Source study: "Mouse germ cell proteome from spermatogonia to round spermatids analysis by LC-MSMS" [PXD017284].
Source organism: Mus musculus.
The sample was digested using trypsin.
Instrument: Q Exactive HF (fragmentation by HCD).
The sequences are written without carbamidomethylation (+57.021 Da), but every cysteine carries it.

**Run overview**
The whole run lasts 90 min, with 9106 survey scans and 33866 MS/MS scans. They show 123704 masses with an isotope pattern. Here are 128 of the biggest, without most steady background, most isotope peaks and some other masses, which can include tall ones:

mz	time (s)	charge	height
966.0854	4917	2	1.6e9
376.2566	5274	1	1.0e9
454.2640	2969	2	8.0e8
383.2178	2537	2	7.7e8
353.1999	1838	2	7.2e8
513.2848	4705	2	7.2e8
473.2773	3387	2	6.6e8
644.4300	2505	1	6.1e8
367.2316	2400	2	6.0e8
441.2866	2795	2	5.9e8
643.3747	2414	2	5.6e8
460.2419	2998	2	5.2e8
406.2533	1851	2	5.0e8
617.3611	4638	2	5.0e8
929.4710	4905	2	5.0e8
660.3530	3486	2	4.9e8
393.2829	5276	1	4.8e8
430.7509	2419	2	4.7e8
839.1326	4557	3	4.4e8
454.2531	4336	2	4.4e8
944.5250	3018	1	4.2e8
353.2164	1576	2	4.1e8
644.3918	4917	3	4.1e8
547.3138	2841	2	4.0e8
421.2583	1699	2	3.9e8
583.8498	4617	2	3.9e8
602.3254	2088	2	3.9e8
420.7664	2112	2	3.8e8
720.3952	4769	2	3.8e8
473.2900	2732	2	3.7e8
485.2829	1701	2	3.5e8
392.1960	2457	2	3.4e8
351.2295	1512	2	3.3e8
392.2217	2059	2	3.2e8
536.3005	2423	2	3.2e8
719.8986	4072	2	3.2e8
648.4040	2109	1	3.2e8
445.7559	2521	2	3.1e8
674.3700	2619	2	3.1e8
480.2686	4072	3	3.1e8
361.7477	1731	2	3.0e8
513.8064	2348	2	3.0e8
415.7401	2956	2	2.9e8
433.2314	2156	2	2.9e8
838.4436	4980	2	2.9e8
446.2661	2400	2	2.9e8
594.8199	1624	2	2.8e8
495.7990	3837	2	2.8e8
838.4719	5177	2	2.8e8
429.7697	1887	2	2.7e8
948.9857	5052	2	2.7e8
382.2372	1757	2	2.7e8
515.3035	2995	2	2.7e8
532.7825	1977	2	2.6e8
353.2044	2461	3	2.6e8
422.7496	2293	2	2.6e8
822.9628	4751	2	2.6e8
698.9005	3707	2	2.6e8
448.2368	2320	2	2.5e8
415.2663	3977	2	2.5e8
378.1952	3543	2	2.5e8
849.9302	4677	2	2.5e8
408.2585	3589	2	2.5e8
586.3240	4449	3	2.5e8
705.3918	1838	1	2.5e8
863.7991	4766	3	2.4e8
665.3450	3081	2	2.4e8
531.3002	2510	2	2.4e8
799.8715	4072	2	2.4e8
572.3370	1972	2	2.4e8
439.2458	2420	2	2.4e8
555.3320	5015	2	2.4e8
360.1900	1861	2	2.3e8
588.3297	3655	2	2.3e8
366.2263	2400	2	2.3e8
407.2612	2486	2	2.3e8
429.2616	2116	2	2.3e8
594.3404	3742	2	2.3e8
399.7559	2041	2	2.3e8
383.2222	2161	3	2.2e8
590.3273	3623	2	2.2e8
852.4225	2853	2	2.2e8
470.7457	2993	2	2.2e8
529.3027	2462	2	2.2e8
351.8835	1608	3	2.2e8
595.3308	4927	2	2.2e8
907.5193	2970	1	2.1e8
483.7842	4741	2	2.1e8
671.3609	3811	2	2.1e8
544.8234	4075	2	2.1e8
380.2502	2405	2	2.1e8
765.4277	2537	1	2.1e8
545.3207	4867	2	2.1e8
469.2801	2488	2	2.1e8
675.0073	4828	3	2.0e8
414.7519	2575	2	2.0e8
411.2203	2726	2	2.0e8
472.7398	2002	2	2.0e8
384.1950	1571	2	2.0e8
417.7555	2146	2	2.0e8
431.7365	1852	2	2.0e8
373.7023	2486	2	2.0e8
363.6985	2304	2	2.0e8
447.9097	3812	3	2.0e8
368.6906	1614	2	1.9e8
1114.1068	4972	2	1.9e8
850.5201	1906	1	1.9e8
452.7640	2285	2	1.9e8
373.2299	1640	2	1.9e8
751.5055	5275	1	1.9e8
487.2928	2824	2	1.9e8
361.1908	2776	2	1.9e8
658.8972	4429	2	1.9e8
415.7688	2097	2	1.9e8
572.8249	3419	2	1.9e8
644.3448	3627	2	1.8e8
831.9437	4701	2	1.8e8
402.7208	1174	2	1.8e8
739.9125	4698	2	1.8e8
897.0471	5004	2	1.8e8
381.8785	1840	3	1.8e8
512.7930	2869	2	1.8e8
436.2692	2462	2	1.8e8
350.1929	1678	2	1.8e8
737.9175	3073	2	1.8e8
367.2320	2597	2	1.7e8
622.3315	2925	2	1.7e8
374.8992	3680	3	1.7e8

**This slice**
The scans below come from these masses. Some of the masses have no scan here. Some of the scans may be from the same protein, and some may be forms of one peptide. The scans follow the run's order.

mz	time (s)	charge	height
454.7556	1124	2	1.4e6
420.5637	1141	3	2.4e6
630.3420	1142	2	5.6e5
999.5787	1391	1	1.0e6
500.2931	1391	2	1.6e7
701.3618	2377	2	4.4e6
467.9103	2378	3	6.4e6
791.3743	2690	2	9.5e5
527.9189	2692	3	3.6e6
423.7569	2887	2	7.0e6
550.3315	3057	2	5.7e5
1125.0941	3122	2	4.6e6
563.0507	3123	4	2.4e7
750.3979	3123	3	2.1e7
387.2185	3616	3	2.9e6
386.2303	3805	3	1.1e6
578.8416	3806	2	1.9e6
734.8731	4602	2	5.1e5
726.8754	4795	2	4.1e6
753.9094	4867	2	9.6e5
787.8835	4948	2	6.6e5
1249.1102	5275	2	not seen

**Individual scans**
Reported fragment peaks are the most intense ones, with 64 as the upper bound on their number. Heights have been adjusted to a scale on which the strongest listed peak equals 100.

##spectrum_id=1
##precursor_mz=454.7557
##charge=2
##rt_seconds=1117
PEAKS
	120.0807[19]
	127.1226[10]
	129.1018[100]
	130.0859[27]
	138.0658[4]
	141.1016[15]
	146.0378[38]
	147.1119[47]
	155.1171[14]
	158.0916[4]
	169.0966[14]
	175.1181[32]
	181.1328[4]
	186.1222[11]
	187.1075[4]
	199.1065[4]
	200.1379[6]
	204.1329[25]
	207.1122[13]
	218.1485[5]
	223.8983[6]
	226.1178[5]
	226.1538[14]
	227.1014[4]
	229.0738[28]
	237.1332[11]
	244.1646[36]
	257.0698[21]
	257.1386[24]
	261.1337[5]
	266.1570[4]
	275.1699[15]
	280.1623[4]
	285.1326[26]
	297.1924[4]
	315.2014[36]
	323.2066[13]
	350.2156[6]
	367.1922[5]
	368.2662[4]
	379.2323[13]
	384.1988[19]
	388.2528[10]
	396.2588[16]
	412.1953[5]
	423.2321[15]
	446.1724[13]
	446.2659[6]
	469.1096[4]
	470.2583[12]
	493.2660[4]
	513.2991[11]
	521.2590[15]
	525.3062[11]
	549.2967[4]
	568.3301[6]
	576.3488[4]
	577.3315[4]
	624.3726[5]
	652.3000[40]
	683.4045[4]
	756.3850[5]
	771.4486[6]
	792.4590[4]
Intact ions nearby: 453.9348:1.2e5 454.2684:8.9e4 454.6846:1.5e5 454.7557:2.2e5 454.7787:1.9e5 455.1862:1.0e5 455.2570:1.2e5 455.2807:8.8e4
Fragment matches: 120.0807 [imm(F)]; 129.1018 [y1-H2O]; 130.0859 [y1-NH3]; 147.1119 [y1]; 186.1222 [y2-H2O]; 187.1075 [y2-NH3]; 204.1329 [y2]; 257.1386 [a2]; 261.1337 [b4^2]; 275.1699 [y3]; 285.1326 [b2]; 350.2156 [internal VHL]; 384.1988 [b3]; 388.2528 [y4]; 493.2660 [a4]; 521.2590 [b4]; 525.3062 [y5]; 624.3726 [y6]; 771.4486 [y7]
Candidates:
  HFVHLAGK	99%

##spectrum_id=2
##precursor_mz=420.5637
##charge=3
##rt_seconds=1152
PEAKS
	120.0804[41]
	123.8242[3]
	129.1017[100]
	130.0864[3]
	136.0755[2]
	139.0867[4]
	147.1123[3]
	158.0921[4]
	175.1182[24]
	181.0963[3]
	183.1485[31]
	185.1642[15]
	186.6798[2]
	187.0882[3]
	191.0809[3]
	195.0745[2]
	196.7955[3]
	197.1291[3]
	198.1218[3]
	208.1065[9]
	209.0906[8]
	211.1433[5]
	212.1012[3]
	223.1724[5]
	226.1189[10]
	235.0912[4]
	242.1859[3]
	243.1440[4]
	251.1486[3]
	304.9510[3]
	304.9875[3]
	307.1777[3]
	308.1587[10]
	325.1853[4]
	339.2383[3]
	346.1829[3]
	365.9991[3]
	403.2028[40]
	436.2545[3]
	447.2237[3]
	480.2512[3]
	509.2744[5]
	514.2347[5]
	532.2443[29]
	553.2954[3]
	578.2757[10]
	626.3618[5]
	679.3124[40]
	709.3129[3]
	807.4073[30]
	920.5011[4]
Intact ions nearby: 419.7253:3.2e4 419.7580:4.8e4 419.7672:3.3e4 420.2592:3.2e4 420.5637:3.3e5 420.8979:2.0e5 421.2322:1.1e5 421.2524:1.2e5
Fragment matches: 120.0804 [imm(F)]; 158.0921 [y1-NH3]; 175.1182 [y1]; 183.1485 [internal PI-CO]; 211.1433 [internal PI]; 212.1012 [internal NP]; 226.1189 [b2-NH3]; 242.1859 [internal IK]; 243.1440 [b2]; 325.1853 [internal NPI]; 339.2383 [internal PIK]; 346.1829 [y3]; 403.2028 [y4]; 436.2545 [b4-NH3]; 509.2744 [y9^2]; 514.2347 [y5-H2O]; 532.2443 [y5]; 679.3124 [y6]; 807.4073 [y7]
Candidates:
  KNPIKFEGGNR	99%

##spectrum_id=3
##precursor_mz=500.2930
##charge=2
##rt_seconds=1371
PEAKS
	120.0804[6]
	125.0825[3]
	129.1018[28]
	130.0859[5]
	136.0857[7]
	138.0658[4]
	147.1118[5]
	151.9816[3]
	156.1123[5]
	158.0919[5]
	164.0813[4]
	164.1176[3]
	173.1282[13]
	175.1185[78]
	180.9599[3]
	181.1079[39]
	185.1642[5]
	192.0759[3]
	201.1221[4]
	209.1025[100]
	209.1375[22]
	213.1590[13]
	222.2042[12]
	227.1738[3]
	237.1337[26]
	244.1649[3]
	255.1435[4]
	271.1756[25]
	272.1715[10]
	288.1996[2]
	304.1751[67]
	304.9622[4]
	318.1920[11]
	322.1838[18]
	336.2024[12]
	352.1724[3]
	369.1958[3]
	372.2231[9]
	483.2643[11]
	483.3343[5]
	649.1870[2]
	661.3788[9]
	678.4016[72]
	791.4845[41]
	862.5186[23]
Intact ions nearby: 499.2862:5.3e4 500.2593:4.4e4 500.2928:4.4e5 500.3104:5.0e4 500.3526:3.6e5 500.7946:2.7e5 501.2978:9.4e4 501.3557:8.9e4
Fragment matches: 158.0919 [y1-NH3]; 175.1185 [y1]; 181.1079 [a2]; 185.1642 [internal LV-CO]; 209.1025 [b2]; 213.1590 [internal LV]; 304.1751 [b3-H2O]; 322.1838 [b3]; 352.1724 [y3-NH3]; 369.1958 [y3]; 661.3788 [y6-NH3]; 678.4016 [y6]; 791.4845 [y7]; 862.5186 [y8]
Candidates:
  HALPLVGHR	99%

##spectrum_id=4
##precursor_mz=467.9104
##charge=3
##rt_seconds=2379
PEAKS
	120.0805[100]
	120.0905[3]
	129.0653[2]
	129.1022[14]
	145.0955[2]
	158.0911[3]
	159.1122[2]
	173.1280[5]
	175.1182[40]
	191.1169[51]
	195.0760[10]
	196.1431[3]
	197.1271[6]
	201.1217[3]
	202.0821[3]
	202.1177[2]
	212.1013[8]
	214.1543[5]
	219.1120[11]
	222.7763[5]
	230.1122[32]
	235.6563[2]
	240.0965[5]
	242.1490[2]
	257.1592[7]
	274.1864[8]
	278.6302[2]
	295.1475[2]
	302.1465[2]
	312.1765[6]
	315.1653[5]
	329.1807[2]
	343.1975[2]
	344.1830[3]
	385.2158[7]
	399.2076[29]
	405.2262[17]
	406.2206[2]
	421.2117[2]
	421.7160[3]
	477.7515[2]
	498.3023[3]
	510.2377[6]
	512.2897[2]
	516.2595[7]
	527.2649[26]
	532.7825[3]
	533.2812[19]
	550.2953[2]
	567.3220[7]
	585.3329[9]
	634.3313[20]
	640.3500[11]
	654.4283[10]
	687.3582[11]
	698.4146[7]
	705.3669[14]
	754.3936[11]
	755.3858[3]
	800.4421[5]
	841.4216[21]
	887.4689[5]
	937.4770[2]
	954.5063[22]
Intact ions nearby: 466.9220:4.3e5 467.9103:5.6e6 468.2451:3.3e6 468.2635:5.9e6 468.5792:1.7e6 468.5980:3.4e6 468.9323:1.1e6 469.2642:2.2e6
Fragment matches: 120.0805 [imm(F)]; 158.0911 [y1-NH3]; 173.1280 [internal LS-CO]; 175.1182 [y1]; 191.1169 [a2]; 201.1217 [internal LS]; 202.0821 [internal SN]; 202.1177 [internal TQ-CO]; 212.1013 [internal TQ-H2O]; 214.1543 [internal QL-CO]; 219.1120 [b2]; 230.1122 [internal TQ]; 242.1490 [internal QL]; 295.1475 [y2-NH3]; 302.1465 [b3-H2O]; 312.1765 [y2]; 315.1653 [internal LSN]; 329.1807 [internal QLS]; 343.1975 [internal TQL]; 399.2076 [y3]; 421.2117 [y7^2]; 477.7515 [y8^2]; 510.2377 [y4-NH3]; 527.2649 [y4]; 532.7825 [y9-H2O^2]; 640.3500 [y5]; 754.3936 [y6]; 841.4216 [y7]; 937.4770 [y8-NH3]; 954.5063 [y8]
Candidates:
  AFTQLSNLQSHR	99%
Probable co-eluting peptide: KQQISLATQMVR/3 at m/z 468.26, with 257.1592 [b2]; 274.1864 [y2]; 385.2158 [b3]; 405.2262 [y3]; 498.3023 [b4]; 533.2812 [y4]; 585.3329 [b5]; 634.3313 [y5]; 698.4146 [b6]; 705.3669 [y6]

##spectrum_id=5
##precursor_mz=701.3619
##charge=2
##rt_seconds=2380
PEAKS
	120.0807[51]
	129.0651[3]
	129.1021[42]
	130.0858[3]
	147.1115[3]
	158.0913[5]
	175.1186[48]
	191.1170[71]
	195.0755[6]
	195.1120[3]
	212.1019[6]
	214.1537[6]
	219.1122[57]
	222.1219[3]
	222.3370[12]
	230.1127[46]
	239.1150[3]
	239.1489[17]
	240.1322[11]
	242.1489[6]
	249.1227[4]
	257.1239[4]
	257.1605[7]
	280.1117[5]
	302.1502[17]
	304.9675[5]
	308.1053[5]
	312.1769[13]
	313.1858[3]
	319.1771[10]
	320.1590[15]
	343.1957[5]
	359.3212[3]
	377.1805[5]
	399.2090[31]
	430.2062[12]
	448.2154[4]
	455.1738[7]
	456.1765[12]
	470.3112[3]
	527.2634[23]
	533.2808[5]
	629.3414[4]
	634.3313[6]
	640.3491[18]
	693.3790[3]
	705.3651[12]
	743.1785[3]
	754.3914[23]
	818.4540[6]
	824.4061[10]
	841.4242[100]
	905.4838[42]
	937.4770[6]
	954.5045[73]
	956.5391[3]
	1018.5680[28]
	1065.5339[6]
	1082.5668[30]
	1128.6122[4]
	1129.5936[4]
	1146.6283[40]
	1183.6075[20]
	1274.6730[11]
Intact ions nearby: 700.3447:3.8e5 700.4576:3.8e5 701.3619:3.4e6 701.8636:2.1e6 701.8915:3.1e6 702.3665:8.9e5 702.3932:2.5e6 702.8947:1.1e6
Same neutral mass as scan 4, in a different charge state and at about the same time. Recurring here: that scan's y1, y2, y3, y4, y5, y6, y7 and y8.
Fragment matches: 120.0807 [imm(F)]; 158.0913 [y1-NH3]; 175.1186 [y1]; 191.1170 [a2]; 212.1019 [internal TQ-H2O]; 214.1537 [internal QL-CO]; 219.1122 [b2]; 230.1127 [internal TQ]; 242.1489 [internal QL]; 249.1227 [internal FT]; 302.1502 [b3-H2O]; 312.1769 [y2]; 320.1590 [b3]; 343.1957 [internal TQL]; 377.1805 [internal FTQ]; 399.2090 [y3]; 430.2062 [b4-H2O]; 448.2154 [b4]; 527.2634 [y4]; 640.3491 [y5]; 754.3914 [y6]; 824.4061 [y7-NH3]; 841.4242 [y7]; 937.4770 [y8-NH3]; 954.5045 [y8]; 1065.5339 [y9-NH3]; 1082.5668 [y9]; 1183.6075 [y10]
Candidates:
  AFTQLSNLQSHR	99%
Probable co-eluting peptide: KQQISLATQMVR/2 at m/z 701.89, with 257.1605 [b2]; 533.2808 [y4]; 634.3313 [y5]; 705.3651 [y6]; 818.4540 [y7]; 905.4838 [y8]; 1018.5680 [y9]; 1129.5936 [b10]; 1146.6283 [y10]

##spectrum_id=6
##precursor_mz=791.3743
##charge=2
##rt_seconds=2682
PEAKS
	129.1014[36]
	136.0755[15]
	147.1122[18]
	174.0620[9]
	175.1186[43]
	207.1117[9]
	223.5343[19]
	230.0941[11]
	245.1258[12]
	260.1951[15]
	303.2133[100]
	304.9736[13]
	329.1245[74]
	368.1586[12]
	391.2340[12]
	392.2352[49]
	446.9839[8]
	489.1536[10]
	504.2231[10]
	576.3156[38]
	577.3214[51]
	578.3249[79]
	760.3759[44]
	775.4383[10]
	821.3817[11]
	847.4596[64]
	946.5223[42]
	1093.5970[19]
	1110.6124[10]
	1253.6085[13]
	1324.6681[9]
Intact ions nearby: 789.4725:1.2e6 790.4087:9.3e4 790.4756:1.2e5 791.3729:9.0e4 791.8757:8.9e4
Fragment matches: 175.1186 [y1]; 230.0941 [a2]; 303.2133 [y2]; 329.1245 [b3]; 489.1536 [b4]; 576.3156 [y5]; 847.4596 [y8]; 946.5223 [y9]; 1093.5970 [y10]; 1253.6085 [y11]; 1324.6681 [y12]
Candidates:
  CPACFVGTITGDKR	99%

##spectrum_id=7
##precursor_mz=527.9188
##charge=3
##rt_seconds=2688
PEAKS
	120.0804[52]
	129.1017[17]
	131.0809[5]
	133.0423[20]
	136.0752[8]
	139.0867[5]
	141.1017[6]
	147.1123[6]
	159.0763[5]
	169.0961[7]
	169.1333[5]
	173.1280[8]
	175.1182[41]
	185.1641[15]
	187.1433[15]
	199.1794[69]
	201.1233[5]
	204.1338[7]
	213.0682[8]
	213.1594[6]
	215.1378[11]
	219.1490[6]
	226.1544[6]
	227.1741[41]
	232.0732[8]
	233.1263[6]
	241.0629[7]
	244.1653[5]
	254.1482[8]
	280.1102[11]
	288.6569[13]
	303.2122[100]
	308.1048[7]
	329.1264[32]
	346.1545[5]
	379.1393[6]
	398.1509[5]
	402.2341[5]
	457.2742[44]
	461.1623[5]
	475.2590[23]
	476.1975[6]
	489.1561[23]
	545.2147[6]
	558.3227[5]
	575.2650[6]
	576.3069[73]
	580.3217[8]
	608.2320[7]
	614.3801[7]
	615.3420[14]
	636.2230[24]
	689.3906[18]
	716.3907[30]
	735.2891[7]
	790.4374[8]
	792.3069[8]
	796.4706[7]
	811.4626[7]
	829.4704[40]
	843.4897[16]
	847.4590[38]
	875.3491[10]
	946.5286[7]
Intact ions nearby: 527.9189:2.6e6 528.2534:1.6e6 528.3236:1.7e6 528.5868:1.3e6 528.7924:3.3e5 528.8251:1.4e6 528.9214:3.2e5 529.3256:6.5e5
The same neutral mass as scan 6, at another charge and at about the same time. Shared peaks include scan 6's b3, b4, y1, y2, y5, y8 and y9.
Fragment matches: 120.0804 [imm(F)]; 131.0809 [internal GT-CO]; 133.0423 [a1]; 141.1017 [internal PA-CO]; 159.0763 [internal GT]; 169.0961 [internal PA]; 175.1182 [y1]; 187.1433 [internal TI-CO]; 215.1378 [internal TI]; 232.0732 [internal AC]; 280.1102 [internal CF-CO]; 288.6569 [y5^2]; 303.2122 [y2]; 308.1048 [internal CF]; 329.1264 [b3]; 379.1393 [internal ACF]; 461.1623 [a4]; 475.2590 [y4]; 489.1561 [b4]; 575.2650 [internal PACFV]; 576.3069 [y5]; 608.2320 [a5]; 636.2230 [b5]; 689.3906 [y6]; 735.2891 [b6]; 790.4374 [y7]; 792.3069 [b7]; 847.4590 [y8]; 875.3491 [b8-H2O]; 946.5286 [y9]
Candidates:
  CPACFVGTITGDKR	99%

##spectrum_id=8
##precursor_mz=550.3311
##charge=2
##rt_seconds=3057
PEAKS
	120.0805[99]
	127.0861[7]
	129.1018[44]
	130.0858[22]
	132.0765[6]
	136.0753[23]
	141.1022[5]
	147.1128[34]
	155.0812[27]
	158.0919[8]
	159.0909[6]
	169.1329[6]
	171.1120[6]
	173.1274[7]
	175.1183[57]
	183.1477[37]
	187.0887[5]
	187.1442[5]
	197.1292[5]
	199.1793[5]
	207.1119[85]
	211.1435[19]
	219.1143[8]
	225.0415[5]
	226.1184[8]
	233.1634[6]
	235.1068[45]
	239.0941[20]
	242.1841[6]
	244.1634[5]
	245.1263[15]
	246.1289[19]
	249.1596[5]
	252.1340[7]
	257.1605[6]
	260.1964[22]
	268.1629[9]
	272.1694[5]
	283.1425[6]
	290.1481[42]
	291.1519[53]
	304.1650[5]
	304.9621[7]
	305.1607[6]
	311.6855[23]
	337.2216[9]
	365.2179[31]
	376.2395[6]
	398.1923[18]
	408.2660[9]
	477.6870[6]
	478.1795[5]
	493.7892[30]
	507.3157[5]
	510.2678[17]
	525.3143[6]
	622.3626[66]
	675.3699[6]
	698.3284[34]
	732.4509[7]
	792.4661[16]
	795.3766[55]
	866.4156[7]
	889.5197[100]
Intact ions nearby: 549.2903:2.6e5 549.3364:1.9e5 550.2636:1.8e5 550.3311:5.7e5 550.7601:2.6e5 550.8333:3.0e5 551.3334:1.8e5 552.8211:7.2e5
Fragment matches: 158.0919 [y1-NH3]; 175.1183 [y1]; 183.1477 [a2]; 211.1435 [b2]; 252.1340 [internal PPG]; 268.1629 [internal PGI]; 272.1694 [y2]; 311.6855 [y6^2]; 337.2216 [a4]; 365.2179 [b4]; 493.7892 [y10^2]; 525.3143 [y5]; 622.3626 [y6]; 792.4661 [y8]; 889.5197 [y9]
Candidates:
  IPPGIPPGVPR	99%
Probable co-eluting peptide: SFAPGMSTFR/2 at m/z 550.76, with 235.1068 [b2]; 510.2678 [y4]; 698.3284 [y6]; 795.3766 [y7]; 866.4156 [y8]

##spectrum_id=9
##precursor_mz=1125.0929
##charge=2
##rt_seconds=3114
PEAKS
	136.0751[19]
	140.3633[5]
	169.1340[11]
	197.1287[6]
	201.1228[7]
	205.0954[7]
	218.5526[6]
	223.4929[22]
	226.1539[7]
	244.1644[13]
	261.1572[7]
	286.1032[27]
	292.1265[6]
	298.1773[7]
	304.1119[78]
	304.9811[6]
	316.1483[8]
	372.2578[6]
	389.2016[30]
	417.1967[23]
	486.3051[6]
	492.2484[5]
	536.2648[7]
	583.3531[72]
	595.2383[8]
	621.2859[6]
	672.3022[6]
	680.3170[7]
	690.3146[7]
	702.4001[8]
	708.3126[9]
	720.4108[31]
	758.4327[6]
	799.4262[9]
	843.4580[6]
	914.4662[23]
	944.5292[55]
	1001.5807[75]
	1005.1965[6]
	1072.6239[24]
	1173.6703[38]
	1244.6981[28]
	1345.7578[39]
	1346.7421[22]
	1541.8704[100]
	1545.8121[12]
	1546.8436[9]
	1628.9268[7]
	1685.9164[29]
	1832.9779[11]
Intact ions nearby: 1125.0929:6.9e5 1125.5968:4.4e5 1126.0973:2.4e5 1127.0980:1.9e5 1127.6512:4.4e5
Fragment matches: 169.1340 [internal PV-CO]; 197.1287 [internal PV]; 201.1228 [internal VT]; 205.0954 [internal FG]; 226.1539 [y2-H2O]; 244.1644 [y2]; 261.1572 [internal IF]; 286.1032 [b3-H2O]; 292.1265 [internal FGS]; 304.1119 [b3]; 316.1483 [internal SDI]; 372.2578 [y3]; 389.2016 [a4]; 417.1967 [b4]; 486.3051 [y4]; 583.3531 [y5]; 621.2859 [b6]; 680.3170 [a7]; 690.3146 [b7-H2O]; 708.3126 [b7]; 720.4108 [y6]; 843.4580 [y17^2]; 1001.5807 [y9]; 1072.6239 [y10]; 1173.6703 [y11]; 1244.6981 [y12]; 1345.7578 [y13]; 1541.8704 [y15]; 1628.9268 [y16]; 1685.9164 [y17]; 1832.9779 [y18]
Candidates:
  TSDIFGSPVTATAPLAHPNKPK	99%

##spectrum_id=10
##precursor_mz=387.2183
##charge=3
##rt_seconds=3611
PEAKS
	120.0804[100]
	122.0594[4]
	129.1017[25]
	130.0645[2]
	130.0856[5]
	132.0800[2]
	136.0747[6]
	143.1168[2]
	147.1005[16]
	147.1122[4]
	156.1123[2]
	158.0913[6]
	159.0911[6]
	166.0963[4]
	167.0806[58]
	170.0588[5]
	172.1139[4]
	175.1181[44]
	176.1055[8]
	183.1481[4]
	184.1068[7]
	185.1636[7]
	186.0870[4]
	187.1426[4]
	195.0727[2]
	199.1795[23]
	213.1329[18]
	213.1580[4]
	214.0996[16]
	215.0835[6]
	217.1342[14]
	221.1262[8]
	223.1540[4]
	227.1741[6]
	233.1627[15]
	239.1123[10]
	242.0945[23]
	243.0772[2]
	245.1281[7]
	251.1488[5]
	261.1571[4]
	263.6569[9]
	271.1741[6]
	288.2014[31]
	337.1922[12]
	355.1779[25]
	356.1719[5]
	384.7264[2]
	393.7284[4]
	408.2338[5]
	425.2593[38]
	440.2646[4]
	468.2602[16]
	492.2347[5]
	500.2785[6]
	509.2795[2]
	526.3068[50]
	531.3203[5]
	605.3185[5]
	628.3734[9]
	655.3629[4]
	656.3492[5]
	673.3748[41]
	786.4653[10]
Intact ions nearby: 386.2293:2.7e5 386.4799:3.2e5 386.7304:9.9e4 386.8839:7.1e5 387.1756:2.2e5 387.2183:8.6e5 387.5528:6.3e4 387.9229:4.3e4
Fragment matches: 120.0804 [imm(F)]; 158.0913 [y1-NH3]; 175.1181 [y1]; 199.1795 [internal LL-CO]; 213.1329 [y3^2]; 217.1342 [internal ML-CO]; 223.1540 [internal HI-CO]; 227.1741 [internal LL]; 233.1627 [internal LF-CO]; 239.1123 [internal TH]; 242.0945 [b2-H2O]; 243.0772 [b2-NH3]; 245.1281 [internal ML]; 251.1488 [internal HI]; 261.1571 [internal LF]; 263.6569 [y4^2]; 271.1741 [y2-NH3]; 288.2014 [y2]; 337.1922 [y5^2]; 355.1779 [b3-H2O]; 384.7264 [y6-H2O^2]; 393.7284 [y6^2]; 408.2338 [y3-NH3]; 425.2593 [y3]; 468.2602 [b4-H2O]; 509.2795 [y4-NH3]; 526.3068 [y4]; 655.3629 [y5-H2O]; 656.3492 [y5-NH3]; 673.3748 [y5]; 786.4653 [y6]
Candidates:
  QMLLFTHIR selected as M+1	90%
  LFIMVMHIR	5%
More than one peptide fits the precursor and some of the fragments.

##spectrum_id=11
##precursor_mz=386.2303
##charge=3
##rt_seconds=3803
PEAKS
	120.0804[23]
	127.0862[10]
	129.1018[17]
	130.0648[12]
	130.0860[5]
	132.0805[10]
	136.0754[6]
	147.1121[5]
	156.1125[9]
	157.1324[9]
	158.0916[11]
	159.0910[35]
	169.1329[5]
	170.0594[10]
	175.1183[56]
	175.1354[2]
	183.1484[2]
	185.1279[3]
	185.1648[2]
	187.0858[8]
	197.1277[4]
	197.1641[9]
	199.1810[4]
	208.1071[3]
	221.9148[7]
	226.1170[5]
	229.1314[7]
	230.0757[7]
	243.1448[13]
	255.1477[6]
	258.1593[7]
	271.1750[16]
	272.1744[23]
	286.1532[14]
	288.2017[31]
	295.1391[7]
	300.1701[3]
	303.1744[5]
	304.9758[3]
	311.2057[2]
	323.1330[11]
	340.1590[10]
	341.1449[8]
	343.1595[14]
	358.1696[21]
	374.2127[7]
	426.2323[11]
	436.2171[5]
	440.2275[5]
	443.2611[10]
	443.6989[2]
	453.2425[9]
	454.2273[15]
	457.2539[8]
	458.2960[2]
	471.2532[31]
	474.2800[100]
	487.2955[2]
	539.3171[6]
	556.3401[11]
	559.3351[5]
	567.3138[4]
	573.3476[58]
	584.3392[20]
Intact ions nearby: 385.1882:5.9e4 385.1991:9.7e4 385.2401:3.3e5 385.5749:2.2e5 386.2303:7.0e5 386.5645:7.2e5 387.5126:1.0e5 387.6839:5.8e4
Fragment matches: 158.0916 [y1-NH3]; 159.0910 [imm(W)]; 175.1183 [y1]; 226.1170 [b2-NH3]; 229.1314 [y3-NH3^2]; 230.0757 [internal ND]; 243.1448 [b2]; 258.1593 [internal VW-CO]; 271.1750 [y2-NH3]; 272.1744 [internal WI-CO]; 286.1532 [internal VW]; 288.2017 [y2]; 300.1701 [internal WI]; 340.1590 [b3-H2O]; 341.1449 [b3-NH3]; 343.1595 [internal NDL]; 358.1696 [b3]; 443.2611 [a4]; 453.2425 [b4-H2O]; 454.2273 [b4-NH3]; 457.2539 [y3-NH3]; 471.2532 [b4]; 474.2800 [y3]; 556.3401 [a5]; 567.3138 [b5-NH3]; 573.3476 [y4]; 584.3392 [b5]
Candidates:
  KNDLIVWIR	99%

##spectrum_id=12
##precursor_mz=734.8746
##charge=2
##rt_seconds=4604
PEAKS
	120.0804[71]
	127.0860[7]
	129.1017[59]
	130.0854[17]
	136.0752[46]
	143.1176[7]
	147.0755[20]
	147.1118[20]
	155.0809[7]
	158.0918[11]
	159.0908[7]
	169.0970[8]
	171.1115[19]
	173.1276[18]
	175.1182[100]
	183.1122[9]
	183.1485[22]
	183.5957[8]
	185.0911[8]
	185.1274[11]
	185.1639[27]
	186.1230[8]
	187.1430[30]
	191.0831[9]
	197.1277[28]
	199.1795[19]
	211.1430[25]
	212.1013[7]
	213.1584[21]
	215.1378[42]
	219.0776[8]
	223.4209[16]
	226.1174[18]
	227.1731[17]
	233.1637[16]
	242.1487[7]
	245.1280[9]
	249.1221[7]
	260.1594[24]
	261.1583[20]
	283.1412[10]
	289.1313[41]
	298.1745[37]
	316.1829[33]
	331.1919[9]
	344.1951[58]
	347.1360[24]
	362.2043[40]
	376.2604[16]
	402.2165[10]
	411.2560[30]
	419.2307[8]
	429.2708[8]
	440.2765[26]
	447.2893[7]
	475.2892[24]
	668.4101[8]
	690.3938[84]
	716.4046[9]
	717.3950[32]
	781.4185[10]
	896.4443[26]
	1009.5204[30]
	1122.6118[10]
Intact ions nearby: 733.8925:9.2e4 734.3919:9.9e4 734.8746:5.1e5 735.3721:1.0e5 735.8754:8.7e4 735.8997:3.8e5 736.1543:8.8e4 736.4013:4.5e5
Fragment matches: 120.0804 [imm(F)]; 155.0809 [b2-CH4SO]; 158.0918 [y1-NH3]; 175.1182 [y1]; 191.0831 [a2]; 219.0776 [b2]; 283.1412 [b3-CH4SO]; 344.1951 [internal TFL-H2O]; 347.1360 [b3]; 362.2043 [internal TFL]; 781.4185 [y7]; 896.4443 [y8]; 1009.5204 [y9]; 1122.6118 [y10]
Candidates:
  M[+15.9949]AQLLDTFLSTGR	98%

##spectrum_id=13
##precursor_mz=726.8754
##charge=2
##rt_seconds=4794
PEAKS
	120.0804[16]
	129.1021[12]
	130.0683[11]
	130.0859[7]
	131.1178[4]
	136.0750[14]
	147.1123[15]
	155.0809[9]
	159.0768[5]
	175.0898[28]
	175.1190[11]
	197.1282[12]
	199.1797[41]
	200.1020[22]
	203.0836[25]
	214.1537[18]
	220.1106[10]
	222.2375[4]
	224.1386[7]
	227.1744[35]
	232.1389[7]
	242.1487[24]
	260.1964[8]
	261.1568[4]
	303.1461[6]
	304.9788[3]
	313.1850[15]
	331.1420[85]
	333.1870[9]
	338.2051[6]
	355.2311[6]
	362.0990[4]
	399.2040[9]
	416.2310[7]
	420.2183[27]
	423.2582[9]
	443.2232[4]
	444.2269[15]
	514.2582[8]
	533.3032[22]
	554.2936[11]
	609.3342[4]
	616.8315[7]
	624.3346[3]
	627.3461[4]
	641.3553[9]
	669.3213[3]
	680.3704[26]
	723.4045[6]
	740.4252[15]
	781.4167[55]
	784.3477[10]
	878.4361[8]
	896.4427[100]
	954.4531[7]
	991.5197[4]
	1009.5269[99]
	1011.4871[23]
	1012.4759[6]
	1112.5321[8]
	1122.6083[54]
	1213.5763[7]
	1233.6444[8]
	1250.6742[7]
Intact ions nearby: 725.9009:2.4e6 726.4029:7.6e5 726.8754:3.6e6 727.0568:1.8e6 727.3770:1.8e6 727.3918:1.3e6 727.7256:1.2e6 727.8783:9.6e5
Against scan 12, this peptide measures about 16.00 Da lighter. The peaks in common include scan 12's y1, y7, y8, y9 and y10. Shifted by that mass: that scan's b2 to 203.0836, b3 to 331.1420.
Fragment matches: 120.0804 [imm(F)]; 159.0768 [internal TG]; 175.0898 [a2]; 175.1190 [y1]; 200.1020 [internal AQ]; 203.0836 [b2]; 214.1537 [internal QL-CO]; 232.1389 [y2]; 242.1487 [internal QL]; 261.1568 [internal FL]; 303.1461 [a3]; 313.1850 [internal AQL]; 331.1420 [b3]; 333.1870 [y3]; 355.2311 [internal QLL]; 416.2310 [a4]; 420.2183 [y4]; 444.2269 [b4]; 533.3032 [y5]; 616.8315 [y11-H2O^2]; 680.3704 [y6]; 781.4167 [y7]; 878.4361 [y8-H2O]; 896.4427 [y8]; 991.5197 [y9-H2O]; 1009.5269 [y9]; 1122.6083 [y10]; 1233.6444 [y11-NH3]; 1250.6742 [y11]
Candidates:
  MAQLLDTFLSTGR	99%
Probable co-eluting peptide: ILATGANVILTTGGIDDMYLK/3 at m/z 727.06, with 147.1123 [y1]; 227.1744 [b2]; 260.1964 [y2]; 423.2582 [y3]; 641.3553 [b7]; 669.3213 [y5]; 740.4252 [b8]; 784.3477 [y6]; 954.4531 [y8]; 1213.5763 [y11]

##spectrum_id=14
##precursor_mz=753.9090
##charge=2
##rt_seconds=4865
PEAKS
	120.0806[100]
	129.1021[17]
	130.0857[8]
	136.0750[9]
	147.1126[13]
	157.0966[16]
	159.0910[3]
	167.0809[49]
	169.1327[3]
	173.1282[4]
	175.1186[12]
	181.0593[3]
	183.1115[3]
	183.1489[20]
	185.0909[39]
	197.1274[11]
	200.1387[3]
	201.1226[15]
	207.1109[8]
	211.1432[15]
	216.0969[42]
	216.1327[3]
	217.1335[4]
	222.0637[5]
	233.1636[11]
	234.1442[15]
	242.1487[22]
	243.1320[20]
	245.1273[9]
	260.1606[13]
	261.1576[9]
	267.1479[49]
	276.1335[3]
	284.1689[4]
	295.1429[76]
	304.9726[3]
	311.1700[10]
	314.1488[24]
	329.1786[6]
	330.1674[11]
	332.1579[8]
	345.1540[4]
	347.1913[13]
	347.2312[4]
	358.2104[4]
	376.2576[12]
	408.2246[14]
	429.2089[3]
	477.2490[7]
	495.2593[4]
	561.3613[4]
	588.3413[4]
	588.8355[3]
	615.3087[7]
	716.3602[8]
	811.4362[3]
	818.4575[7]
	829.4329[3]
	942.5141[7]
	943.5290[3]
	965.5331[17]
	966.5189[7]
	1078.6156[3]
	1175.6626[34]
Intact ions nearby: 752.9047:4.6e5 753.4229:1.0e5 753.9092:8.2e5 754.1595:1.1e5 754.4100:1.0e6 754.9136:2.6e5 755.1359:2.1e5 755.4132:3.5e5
Fragment matches: 120.0806 [imm(F)]; 129.1021 [y1-H2O]; 130.0857 [y1-NH3]; 147.1126 [y1]; 157.0966 [a2]; 167.0809 [b2-H2O]; 173.1282 [internal LS-CO]; 183.1115 [internal LS-H2O]; 183.1489 [internal PL-CO]; 185.0909 [b2]; 201.1226 [internal LS]; 211.1432 [internal PL]; 216.1327 [y2-H2O]; 217.1335 [internal FP-CO]; 233.1636 [internal LF-CO]; 234.1442 [y2]; 245.1273 [internal FP]; 261.1576 [internal LF]; 276.1335 [internal FQ]; 314.1488 [b3-H2O]; 332.1579 [b3]; 347.2312 [y3]; 358.2104 [internal FPL]; 429.2089 [b4]; 561.3613 [y5]; 588.3413 [y10^2]; 615.3087 [internal PLFQE]; 716.3602 [internal PLFQET]; 818.4575 [y7]; 965.5331 [y8]; 1078.6156 [y9]; 1175.6626 [y10]
Candidates:
  PSFPLFQETLLSK	99%

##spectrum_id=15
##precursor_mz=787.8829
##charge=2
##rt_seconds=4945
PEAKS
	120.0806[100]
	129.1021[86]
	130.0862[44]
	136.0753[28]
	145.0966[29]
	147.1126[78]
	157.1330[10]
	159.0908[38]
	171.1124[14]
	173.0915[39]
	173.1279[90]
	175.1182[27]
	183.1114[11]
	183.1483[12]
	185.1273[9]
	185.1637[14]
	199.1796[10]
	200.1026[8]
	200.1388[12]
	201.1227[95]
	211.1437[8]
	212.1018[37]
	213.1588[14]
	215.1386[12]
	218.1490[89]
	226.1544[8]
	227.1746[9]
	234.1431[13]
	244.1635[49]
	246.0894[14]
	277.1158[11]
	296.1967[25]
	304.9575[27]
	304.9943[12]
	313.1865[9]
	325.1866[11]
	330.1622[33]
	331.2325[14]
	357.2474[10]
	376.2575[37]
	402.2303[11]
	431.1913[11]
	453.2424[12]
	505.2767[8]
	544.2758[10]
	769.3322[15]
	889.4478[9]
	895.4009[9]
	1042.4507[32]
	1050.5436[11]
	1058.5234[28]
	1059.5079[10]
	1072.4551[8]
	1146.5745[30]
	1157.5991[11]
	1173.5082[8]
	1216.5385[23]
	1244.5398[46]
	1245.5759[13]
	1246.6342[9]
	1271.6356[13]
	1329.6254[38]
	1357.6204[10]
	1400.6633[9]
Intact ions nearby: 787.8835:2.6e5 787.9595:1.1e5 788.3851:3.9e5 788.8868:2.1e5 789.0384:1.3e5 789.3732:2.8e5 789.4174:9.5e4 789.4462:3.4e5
Fragment matches: 120.0806 [imm(F)]; 129.1021 [y1-H2O]; 130.0862 [y1-NH3]; 145.0966 [a2]; 147.1126 [y1]; 157.1330 [internal AI-CO]; 173.0915 [b2]; 185.1273 [internal AI]; 200.1388 [y2-H2O]; 201.1227 [y2-NH3]; 218.1490 [y2]; 246.0894 [internal MN]; 331.2325 [y3]; 895.4009 [b8]; 1042.4507 [b9]; 1058.5234 [y9]; 1157.5991 [y10]; 1173.5082 [b10]; 1216.5385 [a11]; 1244.5398 [b11]; 1271.6356 [y11]; 1329.6254 [a12]; 1357.6204 [b12]
Candidates:
  TAMNVNEIFMAIAK and a sodium ion in place of a proton (+21.982 Da), position not fixed by the fragments	90%

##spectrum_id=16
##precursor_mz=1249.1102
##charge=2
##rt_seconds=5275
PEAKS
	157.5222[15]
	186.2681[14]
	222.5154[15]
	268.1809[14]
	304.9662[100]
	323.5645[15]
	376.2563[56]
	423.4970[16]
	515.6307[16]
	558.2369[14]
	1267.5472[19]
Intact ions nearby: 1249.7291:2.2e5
Fragment matches: -
Candidates: no reliable match

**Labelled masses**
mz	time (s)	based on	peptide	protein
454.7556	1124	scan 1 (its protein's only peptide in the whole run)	HFVHLAGK	Gmeb1 (rests on one peptide)
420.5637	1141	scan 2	KNPIKFEGGNR	Pdia4
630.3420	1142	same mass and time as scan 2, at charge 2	KNPIKFEGGNR	Pdia4
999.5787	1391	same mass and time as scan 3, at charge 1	HALPLVGHR	Pdia4
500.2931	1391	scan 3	HALPLVGHR	Pdia4
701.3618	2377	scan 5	AFTQLSNLQSHR	Zfp384
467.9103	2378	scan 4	AFTQLSNLQSHR	Zfp384
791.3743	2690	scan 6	CPACFVGTITGDKR	Pfas
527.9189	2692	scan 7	CPACFVGTITGDKR	Pfas
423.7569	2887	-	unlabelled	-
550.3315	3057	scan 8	IPPGIPPGVPR	a variant or close relative of Dnm2
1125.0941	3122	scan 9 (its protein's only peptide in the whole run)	TSDIFGSPVTATAPLAHPNKPK	Jpt2 (rests on one peptide)
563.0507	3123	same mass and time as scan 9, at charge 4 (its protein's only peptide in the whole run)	TSDIFGSPVTATAPLAHPNKPK	Jpt2 (rests on one peptide)
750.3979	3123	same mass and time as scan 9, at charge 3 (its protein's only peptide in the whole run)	TSDIFGSPVTATAPLAHPNKPK	Jpt2 (rests on one peptide)
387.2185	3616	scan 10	QMLLFTHIR selected as M+1	Huwe1
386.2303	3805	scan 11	KNDLIVWIR	Ercc6l
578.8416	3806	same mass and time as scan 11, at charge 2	KNDLIVWIR	Ercc6l
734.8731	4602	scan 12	M[+15.9949]AQLLDTFLSTGR	Telo2
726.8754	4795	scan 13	MAQLLDTFLSTGR	Telo2
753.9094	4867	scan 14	PSFPLFQETLLSK	Telo2
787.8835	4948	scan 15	TAMNVNEIFMAIAK and a sodium ion in place of a proton (+21.982 Da), position not fixed by the fragments	Rab5c
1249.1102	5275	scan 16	unlabelled	-

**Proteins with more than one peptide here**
- Scans 2 and 3: 2 peptides of Protein disulfide-isomerase A4 (Pdia4, P08003). These scans cover residues 385-393 and 605-615 of its 638 residues.
- Scans 12, 13 and 14: 2 peptides of Telomere length regulation protein TEL2 homolog (Telo2, Q9DC40). These scans cover residues 120-132 and 147-159 of its 840 residues.